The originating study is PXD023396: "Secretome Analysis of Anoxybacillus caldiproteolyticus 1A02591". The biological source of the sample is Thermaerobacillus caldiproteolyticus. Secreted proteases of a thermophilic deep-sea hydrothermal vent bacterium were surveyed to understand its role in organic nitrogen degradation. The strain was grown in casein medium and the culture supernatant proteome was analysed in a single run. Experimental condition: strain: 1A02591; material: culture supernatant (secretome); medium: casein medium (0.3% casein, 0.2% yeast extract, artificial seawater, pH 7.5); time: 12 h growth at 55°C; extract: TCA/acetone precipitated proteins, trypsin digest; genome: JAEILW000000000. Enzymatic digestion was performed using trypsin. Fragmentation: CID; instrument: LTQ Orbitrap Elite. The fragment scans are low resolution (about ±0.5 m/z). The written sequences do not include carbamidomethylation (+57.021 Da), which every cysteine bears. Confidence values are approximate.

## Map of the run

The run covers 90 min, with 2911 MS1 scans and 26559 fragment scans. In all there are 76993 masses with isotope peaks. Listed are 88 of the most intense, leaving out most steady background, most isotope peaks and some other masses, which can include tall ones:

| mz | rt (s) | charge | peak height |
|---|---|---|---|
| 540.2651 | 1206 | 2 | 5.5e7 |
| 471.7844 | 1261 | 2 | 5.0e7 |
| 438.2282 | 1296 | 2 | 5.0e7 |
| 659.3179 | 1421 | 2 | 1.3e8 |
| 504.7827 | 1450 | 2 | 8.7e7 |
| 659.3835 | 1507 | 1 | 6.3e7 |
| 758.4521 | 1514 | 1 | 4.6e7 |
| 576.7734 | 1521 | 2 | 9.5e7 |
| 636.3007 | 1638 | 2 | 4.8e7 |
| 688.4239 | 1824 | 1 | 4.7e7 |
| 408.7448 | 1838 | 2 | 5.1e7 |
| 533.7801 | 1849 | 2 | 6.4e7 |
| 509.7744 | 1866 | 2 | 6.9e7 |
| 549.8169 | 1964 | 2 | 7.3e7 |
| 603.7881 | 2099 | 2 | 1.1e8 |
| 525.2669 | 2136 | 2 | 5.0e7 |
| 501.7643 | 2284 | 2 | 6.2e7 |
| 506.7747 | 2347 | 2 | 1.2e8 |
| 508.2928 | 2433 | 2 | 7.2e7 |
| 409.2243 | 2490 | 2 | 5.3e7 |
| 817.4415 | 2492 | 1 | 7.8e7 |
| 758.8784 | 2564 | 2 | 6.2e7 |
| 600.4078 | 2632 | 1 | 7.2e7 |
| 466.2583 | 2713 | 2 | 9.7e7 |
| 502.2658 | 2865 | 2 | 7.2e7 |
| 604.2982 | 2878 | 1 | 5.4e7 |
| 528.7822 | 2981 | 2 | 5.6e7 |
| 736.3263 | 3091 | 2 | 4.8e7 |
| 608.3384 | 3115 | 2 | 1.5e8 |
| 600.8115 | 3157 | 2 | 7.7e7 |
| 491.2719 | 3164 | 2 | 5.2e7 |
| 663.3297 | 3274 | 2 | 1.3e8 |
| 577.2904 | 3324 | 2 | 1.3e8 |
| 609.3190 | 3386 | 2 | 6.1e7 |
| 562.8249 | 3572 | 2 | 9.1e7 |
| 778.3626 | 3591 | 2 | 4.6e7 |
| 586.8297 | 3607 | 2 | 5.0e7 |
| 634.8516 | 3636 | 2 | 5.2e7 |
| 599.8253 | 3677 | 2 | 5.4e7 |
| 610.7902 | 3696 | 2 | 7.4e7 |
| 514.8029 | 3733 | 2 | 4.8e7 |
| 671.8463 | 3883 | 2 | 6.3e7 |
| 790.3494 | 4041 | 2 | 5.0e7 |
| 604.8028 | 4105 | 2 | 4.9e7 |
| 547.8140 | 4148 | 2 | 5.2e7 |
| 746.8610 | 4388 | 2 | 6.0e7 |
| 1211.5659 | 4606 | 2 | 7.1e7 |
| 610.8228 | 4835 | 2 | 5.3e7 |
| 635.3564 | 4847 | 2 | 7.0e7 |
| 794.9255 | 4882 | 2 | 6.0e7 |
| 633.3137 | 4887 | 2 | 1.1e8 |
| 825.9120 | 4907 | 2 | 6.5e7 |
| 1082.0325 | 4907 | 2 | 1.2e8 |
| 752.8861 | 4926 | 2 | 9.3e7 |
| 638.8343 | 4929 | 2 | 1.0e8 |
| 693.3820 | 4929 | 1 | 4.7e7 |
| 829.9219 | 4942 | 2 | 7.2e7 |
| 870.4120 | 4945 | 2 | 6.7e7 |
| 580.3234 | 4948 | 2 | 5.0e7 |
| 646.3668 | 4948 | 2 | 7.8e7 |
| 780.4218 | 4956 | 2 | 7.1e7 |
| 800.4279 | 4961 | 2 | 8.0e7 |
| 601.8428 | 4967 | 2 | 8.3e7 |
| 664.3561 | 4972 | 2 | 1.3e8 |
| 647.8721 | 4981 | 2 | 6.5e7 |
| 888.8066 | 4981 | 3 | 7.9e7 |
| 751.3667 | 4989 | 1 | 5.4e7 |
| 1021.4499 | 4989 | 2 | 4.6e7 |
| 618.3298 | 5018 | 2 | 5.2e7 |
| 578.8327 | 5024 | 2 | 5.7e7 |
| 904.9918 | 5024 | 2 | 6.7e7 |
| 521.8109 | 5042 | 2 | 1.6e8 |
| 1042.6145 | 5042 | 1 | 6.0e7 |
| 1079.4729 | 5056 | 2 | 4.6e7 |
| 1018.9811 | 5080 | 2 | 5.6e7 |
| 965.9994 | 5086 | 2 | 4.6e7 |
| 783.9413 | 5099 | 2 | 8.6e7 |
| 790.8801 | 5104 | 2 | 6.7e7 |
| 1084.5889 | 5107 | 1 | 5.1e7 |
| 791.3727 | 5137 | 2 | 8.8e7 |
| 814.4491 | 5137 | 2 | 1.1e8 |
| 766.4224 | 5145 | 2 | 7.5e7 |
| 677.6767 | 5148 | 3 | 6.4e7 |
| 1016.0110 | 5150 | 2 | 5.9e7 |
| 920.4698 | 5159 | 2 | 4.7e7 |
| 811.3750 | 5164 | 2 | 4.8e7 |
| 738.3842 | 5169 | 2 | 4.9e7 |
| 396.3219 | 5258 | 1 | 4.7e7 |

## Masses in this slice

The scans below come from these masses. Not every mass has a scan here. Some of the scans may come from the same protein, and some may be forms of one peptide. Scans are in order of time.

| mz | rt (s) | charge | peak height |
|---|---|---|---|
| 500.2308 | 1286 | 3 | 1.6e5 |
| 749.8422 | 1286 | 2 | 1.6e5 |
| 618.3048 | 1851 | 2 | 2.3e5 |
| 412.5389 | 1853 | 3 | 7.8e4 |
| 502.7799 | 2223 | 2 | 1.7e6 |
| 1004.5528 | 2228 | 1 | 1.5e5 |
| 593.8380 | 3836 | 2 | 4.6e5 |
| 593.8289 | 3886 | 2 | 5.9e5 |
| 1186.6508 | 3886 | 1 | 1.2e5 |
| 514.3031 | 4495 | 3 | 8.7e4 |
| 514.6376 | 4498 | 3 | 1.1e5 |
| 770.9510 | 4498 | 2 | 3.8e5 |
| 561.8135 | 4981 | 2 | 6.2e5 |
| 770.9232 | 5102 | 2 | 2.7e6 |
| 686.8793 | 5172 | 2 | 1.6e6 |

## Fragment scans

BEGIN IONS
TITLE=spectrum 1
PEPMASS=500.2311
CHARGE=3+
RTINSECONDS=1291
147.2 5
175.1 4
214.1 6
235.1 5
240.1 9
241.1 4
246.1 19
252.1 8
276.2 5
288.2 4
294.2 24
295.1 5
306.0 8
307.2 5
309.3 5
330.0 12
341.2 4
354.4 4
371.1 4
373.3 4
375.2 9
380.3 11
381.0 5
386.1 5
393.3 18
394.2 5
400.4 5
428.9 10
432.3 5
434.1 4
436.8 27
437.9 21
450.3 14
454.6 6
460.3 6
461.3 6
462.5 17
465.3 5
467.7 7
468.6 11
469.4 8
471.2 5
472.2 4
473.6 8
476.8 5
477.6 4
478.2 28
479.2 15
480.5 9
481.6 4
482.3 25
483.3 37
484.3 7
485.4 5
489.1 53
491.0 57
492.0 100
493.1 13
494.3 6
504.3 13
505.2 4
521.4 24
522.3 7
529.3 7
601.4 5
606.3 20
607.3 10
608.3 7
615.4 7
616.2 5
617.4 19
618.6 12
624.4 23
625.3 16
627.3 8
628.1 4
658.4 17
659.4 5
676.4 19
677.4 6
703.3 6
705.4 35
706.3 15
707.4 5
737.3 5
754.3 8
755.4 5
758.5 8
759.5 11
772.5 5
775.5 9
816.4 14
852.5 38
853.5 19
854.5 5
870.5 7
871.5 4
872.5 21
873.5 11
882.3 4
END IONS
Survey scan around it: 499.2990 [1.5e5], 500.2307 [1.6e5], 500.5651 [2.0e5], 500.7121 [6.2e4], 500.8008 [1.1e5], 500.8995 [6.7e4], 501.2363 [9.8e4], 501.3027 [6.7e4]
First choice: NHEDEEKLEEAR
P(correct): 99%
Source protein: Serine hydroxymethyltransferase (glyA, A0A7V9Z5K2, Thermaerobacillus caldiproteolyticus)
Marked peaks: y1 = 175.1 | y2 = 246.1 | y3 = 375.2 | y4 = 504.3 | y5 = 617.4 | y10^2 = 624.4 | y11^3 = 462.5 | b2 = 252.1 | b3 = 381.0 | b6 = 754.3 | b7 = 882.3 | b4-18 = 478.2 | y4 M+1 = 505.2 | b6 M+1 = 755.4

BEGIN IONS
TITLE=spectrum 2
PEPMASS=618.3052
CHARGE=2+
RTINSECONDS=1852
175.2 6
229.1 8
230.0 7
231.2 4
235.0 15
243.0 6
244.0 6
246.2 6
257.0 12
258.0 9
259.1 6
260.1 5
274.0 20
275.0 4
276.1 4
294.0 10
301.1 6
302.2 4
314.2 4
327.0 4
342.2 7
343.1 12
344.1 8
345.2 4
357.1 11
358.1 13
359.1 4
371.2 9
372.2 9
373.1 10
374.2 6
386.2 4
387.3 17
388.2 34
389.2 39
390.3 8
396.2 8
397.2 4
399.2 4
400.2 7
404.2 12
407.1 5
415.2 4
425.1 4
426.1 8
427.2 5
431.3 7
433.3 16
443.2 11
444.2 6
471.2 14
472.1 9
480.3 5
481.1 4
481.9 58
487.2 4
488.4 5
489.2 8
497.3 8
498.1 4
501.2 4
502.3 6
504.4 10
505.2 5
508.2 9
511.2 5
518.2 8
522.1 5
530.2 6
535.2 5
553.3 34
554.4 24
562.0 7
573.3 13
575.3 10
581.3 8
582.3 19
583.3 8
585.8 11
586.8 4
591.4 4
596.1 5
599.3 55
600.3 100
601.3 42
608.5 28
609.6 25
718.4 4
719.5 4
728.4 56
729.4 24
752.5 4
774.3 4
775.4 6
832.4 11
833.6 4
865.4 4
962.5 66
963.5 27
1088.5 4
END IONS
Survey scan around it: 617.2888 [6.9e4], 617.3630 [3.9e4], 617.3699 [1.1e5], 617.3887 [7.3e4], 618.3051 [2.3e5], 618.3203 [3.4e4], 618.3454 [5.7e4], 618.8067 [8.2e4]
First choice: ICPHPINPCK
P(correct): 85%
Source protein: 2',3'-cyclic-nucleotide 2'-phosphodiesterase (5'-nucleotidase family) (HNR31_002439, A0A7W0C0P9, Thermaerobacillus caldiproteolyticus)
Marked peaks: y3 = 404.2 | y4 = 518.2 | y6 = 728.4 | y7 = 865.4 | y7^2 = 433.3 | y8 = 962.5 | y8^2 = 481.9 | b2 = 274.0 | b3 = 371.2 | b4 = 508.2 | b6 = 718.4 | b7 = 832.4 | y3-18 = 386.2 | y4-17 = 501.2 | a2 = 246.2 | a3 = 343.1 | a4 = 480.3 | y6 M+1 = 729.4 | b7 M+1 = 833.6 | y8 M+1 = 963.5

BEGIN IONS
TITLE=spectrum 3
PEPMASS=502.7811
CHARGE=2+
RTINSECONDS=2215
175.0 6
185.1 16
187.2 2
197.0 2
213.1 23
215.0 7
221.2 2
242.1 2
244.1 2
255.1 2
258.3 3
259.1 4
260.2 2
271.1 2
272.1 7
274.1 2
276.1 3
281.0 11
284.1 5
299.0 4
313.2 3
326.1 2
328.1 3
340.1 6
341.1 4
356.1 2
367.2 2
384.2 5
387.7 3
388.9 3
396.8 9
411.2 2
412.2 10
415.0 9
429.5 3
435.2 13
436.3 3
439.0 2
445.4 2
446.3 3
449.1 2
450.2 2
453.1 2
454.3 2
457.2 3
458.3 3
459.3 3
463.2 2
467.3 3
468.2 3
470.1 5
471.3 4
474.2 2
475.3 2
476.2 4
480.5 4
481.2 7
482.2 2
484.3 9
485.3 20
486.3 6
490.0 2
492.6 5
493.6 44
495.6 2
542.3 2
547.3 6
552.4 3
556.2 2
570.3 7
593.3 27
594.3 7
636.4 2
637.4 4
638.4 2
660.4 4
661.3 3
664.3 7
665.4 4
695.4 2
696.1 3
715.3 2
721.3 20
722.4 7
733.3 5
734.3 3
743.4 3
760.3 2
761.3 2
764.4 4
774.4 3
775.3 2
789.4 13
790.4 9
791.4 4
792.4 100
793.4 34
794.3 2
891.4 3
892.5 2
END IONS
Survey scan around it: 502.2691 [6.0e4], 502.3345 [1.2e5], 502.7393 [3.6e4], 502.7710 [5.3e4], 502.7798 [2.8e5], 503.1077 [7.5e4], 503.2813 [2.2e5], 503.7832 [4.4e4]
First choice: IVAGASAYPR
P(correct): 99%
Source protein: Serine hydroxymethyltransferase (glyA, A0A7V9Z5K2, Thermaerobacillus caldiproteolyticus)
Marked peaks: y1 = 175.0 | y2 = 272.1 | y3 = 435.2 | y5 = 593.3 | y6 = 664.3 | y7 = 721.3 | y8 = 792.4 | y8^2 = 396.8 | y9 = 891.4 | b2 = 213.1 | b3 = 284.1 | b5 = 412.2 | b7 = 570.3 | b8 = 733.3 | y8-18 = 774.4 | b6-18 = 481.2 | a2 = 185.1 | a4 = 313.2 | a5 = 384.2 | precursor-18^2 = 493.6 | y3 M+1 = 436.3 | b6-18 M+1 = 482.2 | y5 M+1 = 594.3 | y6 M+1 = 665.4 | y7 M+1 = 722.4 | b8 M+1 = 734.3 | y8 M+1 = 793.4 | y9 M+1 = 892.5

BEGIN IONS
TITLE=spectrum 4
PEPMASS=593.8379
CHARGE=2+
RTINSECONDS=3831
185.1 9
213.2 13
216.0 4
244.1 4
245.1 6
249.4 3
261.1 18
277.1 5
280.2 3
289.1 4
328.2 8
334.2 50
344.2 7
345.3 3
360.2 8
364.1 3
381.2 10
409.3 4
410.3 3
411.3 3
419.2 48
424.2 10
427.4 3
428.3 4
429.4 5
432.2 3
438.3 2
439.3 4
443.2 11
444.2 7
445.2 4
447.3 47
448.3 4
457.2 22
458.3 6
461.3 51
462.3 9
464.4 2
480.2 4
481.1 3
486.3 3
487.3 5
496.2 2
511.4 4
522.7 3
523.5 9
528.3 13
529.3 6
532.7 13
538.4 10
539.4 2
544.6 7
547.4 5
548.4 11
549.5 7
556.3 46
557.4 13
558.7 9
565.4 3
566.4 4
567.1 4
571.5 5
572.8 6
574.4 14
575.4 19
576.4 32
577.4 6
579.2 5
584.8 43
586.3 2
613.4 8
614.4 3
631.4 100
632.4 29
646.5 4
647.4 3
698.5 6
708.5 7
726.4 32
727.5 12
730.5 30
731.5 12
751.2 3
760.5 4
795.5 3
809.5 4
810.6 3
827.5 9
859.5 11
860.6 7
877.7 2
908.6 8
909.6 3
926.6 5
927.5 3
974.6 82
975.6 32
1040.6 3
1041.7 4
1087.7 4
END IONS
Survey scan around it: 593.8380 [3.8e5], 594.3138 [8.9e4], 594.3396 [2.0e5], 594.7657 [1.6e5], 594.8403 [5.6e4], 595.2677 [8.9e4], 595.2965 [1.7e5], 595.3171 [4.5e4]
First choice: VLDEVGITVNK
P(correct): 99%
Source protein: Serine hydroxymethyltransferase (glyA, A0A7V9Z5K2, Thermaerobacillus caldiproteolyticus)
Marked peaks: y2 = 261.1 | y3 = 360.2 | y4 = 461.3 | y5 = 574.4 | y6 = 631.4 | y7 = 730.5 | y8 = 859.5 | y9 = 974.6 | y10 = 1087.7 | b2 = 213.2 | b3 = 328.2 | b4 = 457.2 | b5 = 556.3 | b7 = 726.4 | b8 = 827.5 | b9 = 926.6 | b10 = 1040.6 | y4-18 = 443.2 | b4-18 = 439.3 | b7-18 = 708.5 | b8-18 = 809.5 | b9-18 = 908.6 | a2 = 185.1 | a5 = 528.3 | precursor-18^2 = 584.8 | b4 M+1 = 458.3 | y4 M+1 = 462.3 | b5 M+1 = 557.4 | y6 M+1 = 632.4 | b7 M+1 = 727.5 | y7 M+1 = 731.5 | y8 M+1 = 860.6 | b9-18 M+1 = 909.6 | y9 M+1 = 975.6

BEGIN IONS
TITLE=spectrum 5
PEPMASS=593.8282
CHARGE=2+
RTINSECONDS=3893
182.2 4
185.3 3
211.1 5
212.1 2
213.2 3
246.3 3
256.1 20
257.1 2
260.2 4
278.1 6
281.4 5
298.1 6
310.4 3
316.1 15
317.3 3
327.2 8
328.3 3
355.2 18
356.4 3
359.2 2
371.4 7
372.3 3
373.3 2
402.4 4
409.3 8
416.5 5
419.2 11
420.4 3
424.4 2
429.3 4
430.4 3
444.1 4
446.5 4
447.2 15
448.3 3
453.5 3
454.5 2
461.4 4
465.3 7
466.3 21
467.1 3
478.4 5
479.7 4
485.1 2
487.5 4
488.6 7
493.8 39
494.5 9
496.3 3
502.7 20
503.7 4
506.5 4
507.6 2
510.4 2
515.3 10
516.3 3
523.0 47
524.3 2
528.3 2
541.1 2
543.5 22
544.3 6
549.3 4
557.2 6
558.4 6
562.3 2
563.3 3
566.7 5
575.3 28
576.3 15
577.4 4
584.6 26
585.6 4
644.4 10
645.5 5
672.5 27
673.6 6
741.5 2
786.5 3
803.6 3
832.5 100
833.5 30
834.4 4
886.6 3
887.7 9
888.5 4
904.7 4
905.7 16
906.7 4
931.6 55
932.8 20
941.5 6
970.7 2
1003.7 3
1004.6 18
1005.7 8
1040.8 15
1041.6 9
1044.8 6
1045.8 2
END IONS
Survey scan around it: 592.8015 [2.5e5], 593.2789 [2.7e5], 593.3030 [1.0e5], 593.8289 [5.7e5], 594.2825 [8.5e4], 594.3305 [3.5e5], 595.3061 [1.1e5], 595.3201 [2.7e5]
First choice: AAIVCEPSLVK
P(correct): 99%
Source protein: Ribonuclease 3 (rnc, A0A7V9Z4Q3, Thermaerobacillus caldiproteolyticus)
Marked peaks: y2 = 246.3 | y3 = 359.2 | y5 = 543.5 | y6 = 672.5 | y7 = 832.5 | y8 = 931.6 | y8^2 = 466.3 | y9^2 = 523.0 | b3 = 256.1 | b4 = 355.2 | b5 = 515.3 | b6 = 644.4 | b7 = 741.5 | b9 = 941.5 | a4 = 327.2 | b4 M+1 = 356.4 | b5 M+1 = 516.3 | y5 M+1 = 544.3 | b6 M+1 = 645.5 | y6 M+1 = 673.6 | y7 M+1 = 833.5 | y8 M+1 = 932.8

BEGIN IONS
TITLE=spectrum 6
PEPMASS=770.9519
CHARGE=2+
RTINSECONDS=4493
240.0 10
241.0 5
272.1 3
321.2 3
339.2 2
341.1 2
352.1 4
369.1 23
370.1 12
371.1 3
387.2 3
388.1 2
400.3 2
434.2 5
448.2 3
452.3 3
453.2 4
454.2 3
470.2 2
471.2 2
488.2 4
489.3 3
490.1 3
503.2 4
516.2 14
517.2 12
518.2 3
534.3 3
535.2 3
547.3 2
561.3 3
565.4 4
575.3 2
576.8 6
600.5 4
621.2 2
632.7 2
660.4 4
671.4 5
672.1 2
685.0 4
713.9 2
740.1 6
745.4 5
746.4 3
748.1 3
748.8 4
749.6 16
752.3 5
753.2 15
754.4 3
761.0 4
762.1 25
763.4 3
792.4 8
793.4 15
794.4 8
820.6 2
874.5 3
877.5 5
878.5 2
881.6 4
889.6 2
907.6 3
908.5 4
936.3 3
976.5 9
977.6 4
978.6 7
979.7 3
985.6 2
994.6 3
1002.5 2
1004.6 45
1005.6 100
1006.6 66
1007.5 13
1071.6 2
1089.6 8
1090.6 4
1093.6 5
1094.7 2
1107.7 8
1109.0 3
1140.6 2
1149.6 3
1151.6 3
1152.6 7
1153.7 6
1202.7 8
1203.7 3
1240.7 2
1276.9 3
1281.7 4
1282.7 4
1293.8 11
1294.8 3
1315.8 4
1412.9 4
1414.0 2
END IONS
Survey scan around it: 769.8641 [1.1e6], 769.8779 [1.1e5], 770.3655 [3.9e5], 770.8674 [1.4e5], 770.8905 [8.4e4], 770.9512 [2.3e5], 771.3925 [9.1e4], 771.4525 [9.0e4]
First choice: KPIIISNDLLGEKT
P(correct): 99%
Source protein: Bacillithiol biosynthesis deacetylase BshB1 (HNR31_001830, A0A7V9Z6N3, Thermaerobacillus caldiproteolyticus)
Marked peaks: y4 = 434.2 | y5 = 547.3 | y6 = 660.4 | y8 = 889.6 | y9 = 976.5 | y10 = 1089.6 | y11 = 1202.7 | y12 = 1315.8 | y13 = 1412.9 | b3 = 339.2 | b4 = 452.3 | b5 = 565.4 | b8 = 881.6 | b9 = 994.6 | b10 = 1107.7 | b12 = 1293.8 | y10-18 = 1071.6 | b3-18 = 321.2 | b7-17 = 749.6 | precursor-18^2 = 762.1 | y11 M+1 = 1203.7 | b12 M+1 = 1294.8 | y13 M+1 = 1414.0

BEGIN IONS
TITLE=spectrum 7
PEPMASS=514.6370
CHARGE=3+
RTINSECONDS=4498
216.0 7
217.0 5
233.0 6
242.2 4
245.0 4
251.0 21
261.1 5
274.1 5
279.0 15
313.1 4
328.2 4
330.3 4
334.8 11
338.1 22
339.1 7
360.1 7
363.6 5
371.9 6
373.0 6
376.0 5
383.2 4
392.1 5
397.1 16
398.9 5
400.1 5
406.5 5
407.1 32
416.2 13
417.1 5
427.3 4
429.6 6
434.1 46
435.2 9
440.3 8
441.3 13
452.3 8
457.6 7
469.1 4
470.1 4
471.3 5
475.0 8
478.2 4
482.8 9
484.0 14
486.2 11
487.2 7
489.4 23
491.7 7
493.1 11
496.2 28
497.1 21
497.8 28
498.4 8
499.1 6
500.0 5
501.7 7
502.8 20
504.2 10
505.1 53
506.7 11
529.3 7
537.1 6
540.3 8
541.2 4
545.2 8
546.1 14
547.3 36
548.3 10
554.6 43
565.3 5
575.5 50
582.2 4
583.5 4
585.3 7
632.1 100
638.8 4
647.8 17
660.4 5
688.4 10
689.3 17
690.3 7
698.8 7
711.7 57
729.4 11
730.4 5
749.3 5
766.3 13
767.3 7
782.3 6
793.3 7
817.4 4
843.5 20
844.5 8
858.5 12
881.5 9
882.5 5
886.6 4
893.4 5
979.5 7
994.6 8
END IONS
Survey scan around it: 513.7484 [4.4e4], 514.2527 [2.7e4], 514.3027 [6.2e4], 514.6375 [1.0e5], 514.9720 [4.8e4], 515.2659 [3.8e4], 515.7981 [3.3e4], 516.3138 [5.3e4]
First choice: KPIIISNDLLGEKT isolated at M+1
P(correct): 99%
Source protein: Bacillithiol biosynthesis deacetylase BshB1 (HNR31_001830, A0A7V9Z6N3, Thermaerobacillus caldiproteolyticus)
Marked peaks: y4 = 434.1 | y5 = 547.3 | y6 = 660.4 | b4 = 452.3 | b5 = 565.3 | b7 = 766.3 | b8 = 881.5 | b8^2 = 441.3 | b9 = 994.6 | b9^2 = 497.8 | b10^2 = 554.6 | b12^2 = 647.8 | b13^2 = 711.7 | y4-18 = 416.2 | y10^2 or b10-18^2 = 545.2 | y4 M+1 = 435.2 | y5 M+1 = 548.3 | b7 M+1 = 767.3 | b8 M+1 = 882.5

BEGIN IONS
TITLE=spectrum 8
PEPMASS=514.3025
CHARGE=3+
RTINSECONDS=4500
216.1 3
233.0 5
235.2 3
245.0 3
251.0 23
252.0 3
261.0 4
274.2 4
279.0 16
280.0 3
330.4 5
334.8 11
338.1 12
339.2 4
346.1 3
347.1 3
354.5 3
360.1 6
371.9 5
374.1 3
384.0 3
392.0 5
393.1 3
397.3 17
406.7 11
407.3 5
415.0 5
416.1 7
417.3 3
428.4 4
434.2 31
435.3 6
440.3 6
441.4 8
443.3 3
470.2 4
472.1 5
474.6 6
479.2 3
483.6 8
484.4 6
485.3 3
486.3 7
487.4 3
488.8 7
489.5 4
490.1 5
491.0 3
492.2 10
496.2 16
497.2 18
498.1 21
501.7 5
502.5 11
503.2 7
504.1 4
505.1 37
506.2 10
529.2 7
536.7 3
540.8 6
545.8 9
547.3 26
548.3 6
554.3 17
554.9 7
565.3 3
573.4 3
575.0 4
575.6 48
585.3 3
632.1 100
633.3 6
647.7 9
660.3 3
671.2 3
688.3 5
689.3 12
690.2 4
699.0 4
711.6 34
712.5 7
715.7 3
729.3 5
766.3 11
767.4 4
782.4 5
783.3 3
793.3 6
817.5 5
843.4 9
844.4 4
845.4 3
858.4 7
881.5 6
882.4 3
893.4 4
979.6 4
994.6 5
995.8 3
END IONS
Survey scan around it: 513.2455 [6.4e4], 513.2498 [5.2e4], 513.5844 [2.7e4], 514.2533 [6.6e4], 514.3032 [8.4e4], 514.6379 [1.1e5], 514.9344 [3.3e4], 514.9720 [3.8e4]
The same neutral mass as scan 6, at another charge and at about the same time. Shared peaks include that scan's b5, b8, b9, y4, y5 and y6.
First choice: KPIIISNDLLGEKT
P(correct): 99%
Source protein: Bacillithiol biosynthesis deacetylase BshB1 (HNR31_001830, A0A7V9Z6N3, Thermaerobacillus caldiproteolyticus)
Marked peaks: y4 = 434.2 | y5 = 547.3 | y6 = 660.3 | b5 = 565.3 | b7 = 766.3 | b8 = 881.5 | b8^2 = 441.4 | b9 = 994.6 | b9^2 = 498.1 | b10^2 = 554.3 | b12^2 = 647.7 | b13^2 = 711.6 | y5 M+1 = 548.3 | b7 M+1 = 767.4 | b8 M+1 = 882.4 | b9 M+1 = 995.8

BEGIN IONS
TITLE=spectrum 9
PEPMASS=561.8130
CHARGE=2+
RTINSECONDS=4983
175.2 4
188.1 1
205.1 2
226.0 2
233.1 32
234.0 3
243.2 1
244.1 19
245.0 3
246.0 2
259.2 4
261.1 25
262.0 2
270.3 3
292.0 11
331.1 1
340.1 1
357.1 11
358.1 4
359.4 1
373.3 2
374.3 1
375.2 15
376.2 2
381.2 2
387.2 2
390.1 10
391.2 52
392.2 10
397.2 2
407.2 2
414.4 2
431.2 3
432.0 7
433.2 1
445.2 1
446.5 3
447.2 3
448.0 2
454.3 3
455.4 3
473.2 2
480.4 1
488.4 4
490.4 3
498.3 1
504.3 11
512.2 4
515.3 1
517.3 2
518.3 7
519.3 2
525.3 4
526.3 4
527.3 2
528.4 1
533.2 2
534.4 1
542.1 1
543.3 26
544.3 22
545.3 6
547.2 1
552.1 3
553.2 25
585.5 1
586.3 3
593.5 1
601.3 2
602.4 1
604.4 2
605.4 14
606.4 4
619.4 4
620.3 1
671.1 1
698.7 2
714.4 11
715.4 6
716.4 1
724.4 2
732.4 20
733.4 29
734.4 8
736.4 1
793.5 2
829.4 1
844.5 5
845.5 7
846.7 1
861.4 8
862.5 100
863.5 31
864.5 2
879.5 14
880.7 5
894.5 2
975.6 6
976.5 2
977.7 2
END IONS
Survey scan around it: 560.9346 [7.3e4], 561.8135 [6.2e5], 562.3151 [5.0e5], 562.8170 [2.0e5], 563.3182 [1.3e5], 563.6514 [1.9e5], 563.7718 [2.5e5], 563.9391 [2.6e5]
First choice: FLEQTIFPK
P(correct): 99%
Source protein: Ribonuclease 3 (rnc, A0A7V9Z4Q3, Thermaerobacillus caldiproteolyticus)
Marked peaks: y2 = 244.1 | y3 = 391.2 | y4 = 504.3 | y5 = 605.4 | y6 = 733.4 | y7 = 862.5 | y8 = 975.6 | y8^2 = 488.4 | b2 = 261.1 | b3 = 390.1 | b4 = 518.3 | b5 = 619.4 | b6 = 732.4 | b7 = 879.5 | y7-18 = 844.5 | y7-17 = 845.5 | b6-18 = 714.4 | b7-18 = 861.4 | a2 = 233.1 | y3 M+1 = 392.2 | b4 M+1 = 519.3 | y5 M+1 = 606.4 | b5 M+1 = 620.3 | y6 M+1 = 734.4 | y7-17 M+1 = 846.7 | y7 M+1 = 863.5 | b7 M+1 = 880.7

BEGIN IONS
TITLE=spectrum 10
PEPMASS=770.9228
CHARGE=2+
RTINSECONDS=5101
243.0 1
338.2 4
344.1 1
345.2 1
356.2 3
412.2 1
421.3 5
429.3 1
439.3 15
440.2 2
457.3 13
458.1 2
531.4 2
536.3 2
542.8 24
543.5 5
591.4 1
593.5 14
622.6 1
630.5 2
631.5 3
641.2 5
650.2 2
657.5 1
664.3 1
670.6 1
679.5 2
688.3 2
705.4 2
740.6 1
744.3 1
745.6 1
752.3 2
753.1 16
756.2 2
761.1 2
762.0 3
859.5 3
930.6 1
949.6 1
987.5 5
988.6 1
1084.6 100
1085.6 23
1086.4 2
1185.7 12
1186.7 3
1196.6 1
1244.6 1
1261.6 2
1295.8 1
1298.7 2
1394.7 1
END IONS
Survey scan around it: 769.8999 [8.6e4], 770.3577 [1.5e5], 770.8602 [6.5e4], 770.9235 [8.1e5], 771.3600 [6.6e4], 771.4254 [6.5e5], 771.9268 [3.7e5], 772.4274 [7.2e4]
First choice: EILTPGANDVWVVK
P(correct): 99%
Source protein: Ribosome maturation factor RimM (rimM, A0A7W0BXX2, Thermaerobacillus caldiproteolyticus)
Marked peaks: y4 = 531.4 | y5 = 630.5 | y7 = 859.5 | y9 = 987.5 | y10 = 1084.6 | y10^2 = 542.8 | y11 = 1185.7 | y12 = 1298.7 | y12^2 = 650.2 | b3 = 356.2 | b4 = 457.3 | b11 = 1196.6 | y7-18^2 = 421.3 | b3-18 = 338.2 | b4-18 = 439.3 | y11^2 or b6-18 = 593.5 | precursor-18^2 = 762.0 | b4-18 M+1 = 440.2 | b4 M+1 = 458.1 | y9 M+1 = 988.6 | y10 M+1 = 1085.6 | y11 M+1 = 1186.7

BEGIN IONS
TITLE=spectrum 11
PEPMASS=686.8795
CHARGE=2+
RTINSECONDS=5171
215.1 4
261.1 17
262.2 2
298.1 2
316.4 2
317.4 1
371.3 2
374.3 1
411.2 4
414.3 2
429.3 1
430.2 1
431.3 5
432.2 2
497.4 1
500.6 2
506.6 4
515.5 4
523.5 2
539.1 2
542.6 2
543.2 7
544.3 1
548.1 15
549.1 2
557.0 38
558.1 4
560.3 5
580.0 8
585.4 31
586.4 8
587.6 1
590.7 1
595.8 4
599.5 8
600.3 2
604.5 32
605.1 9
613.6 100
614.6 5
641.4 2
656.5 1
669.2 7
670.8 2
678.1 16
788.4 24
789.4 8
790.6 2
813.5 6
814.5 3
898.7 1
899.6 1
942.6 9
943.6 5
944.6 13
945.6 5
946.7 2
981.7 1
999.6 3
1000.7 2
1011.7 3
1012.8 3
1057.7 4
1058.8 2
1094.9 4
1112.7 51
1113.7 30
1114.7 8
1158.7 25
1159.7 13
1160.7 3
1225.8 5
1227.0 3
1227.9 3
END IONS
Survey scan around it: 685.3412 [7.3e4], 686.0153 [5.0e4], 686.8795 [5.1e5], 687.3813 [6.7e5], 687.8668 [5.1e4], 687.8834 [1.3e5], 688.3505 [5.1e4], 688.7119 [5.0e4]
First choice: TITIRPMEGLLE
P(correct): 99%
Source protein: Ribosome maturation factor RimM (rimM, A0A7W0BXX2, Thermaerobacillus caldiproteolyticus)
Marked peaks: y2 = 261.1 | y4 = 431.3 | y5 = 560.3 | y7 = 788.4 | y8 = 944.6 | y9 = 1057.7 | y10 = 1158.7 | y10^2 = 580.0 | b2 = 215.1 | b3 = 316.4 | b5 = 585.4 | b7 = 813.5 | b8 = 942.6 | b9 = 999.6 | b10 = 1112.7 | b10^2 = 557.0 | b11 = 1225.8 | b11^2 = 613.6 | b4-18 = 411.2 | b10-18^2 = 548.1 | b11-18^2 = 604.5 | precursor-18^2 = 678.1 | y4 M+1 = 432.2 | b5 M+1 = 586.4 | y7 M+1 = 789.4 | b7 M+1 = 814.5 | b8 M+1 = 943.6 | y8 M+1 = 945.6 | b9 M+1 = 1000.7 | y9 M+1 = 1058.8 | b10 M+1 = 1113.7 | y10 M+1 = 1159.7 | b11 M+1 = 1227.0

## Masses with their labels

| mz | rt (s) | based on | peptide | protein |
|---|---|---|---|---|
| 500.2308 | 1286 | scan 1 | NHEDEEKLEEAR | glyA |
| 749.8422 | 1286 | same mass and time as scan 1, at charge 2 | NHEDEEKLEEAR | glyA |
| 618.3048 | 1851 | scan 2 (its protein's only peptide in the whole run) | ICPHPINPCK | 2',3'-cyclic-nucleotide 2'-phosphodiesterase (5'-nucleotidase family) (A0A7W0C0P9) (rests on one peptide) |
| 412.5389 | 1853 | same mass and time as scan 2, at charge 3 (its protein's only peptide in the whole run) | ICPHPINPCK | 2',3'-cyclic-nucleotide 2'-phosphodiesterase (5'-nucleotidase family) (A0A7W0C0P9) (rests on one peptide) |
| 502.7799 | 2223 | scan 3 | IVAGASAYPR | glyA |
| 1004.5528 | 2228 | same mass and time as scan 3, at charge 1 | IVAGASAYPR | glyA |
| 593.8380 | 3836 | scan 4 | VLDEVGITVNK | glyA |
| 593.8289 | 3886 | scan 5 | AAIVCEPSLVK | rnc |
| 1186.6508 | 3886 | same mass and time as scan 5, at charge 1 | AAIVCEPSLVK | rnc |
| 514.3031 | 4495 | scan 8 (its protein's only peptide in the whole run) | KPIIISNDLLGEKT | Bacillithiol biosynthesis deacetylase BshB1 (A0A7V9Z6N3) (rests on one peptide) |
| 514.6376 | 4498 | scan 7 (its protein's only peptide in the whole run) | KPIIISNDLLGEKT isolated at M+1 | Bacillithiol biosynthesis deacetylase BshB1 (A0A7V9Z6N3) (rests on one peptide) |
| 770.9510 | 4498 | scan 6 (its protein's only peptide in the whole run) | KPIIISNDLLGEKT | Bacillithiol biosynthesis deacetylase BshB1 (A0A7V9Z6N3) (rests on one peptide) |
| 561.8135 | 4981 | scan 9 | FLEQTIFPK | rnc |
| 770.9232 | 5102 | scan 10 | EILTPGANDVWVVK | rimM |
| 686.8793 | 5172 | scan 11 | TITIRPMEGLLE | rimM |

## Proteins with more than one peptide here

- Scans 1, 3 and 4: 3 peptides of Serine hydroxymethyltransferase (glyA, A0A7V9Z5K2, Thermaerobacillus caldiproteolyticus). These scans cover residues 167-176, 330-340 and 386-397 of its 411 residues.
- Scans 5 and 9: 2 peptides of Ribonuclease 3 (rnc, A0A7V9Z4Q3, Thermaerobacillus caldiproteolyticus). These scans cover residues 93-103 and 155-163 of its 247 residues.
- Scans 10 and 11: 2 peptides of Ribosome maturation factor RimM (rimM, A0A7W0BXX2, Thermaerobacillus caldiproteolyticus). These scans cover residues 123-136 and 161-172 of its 172 residues.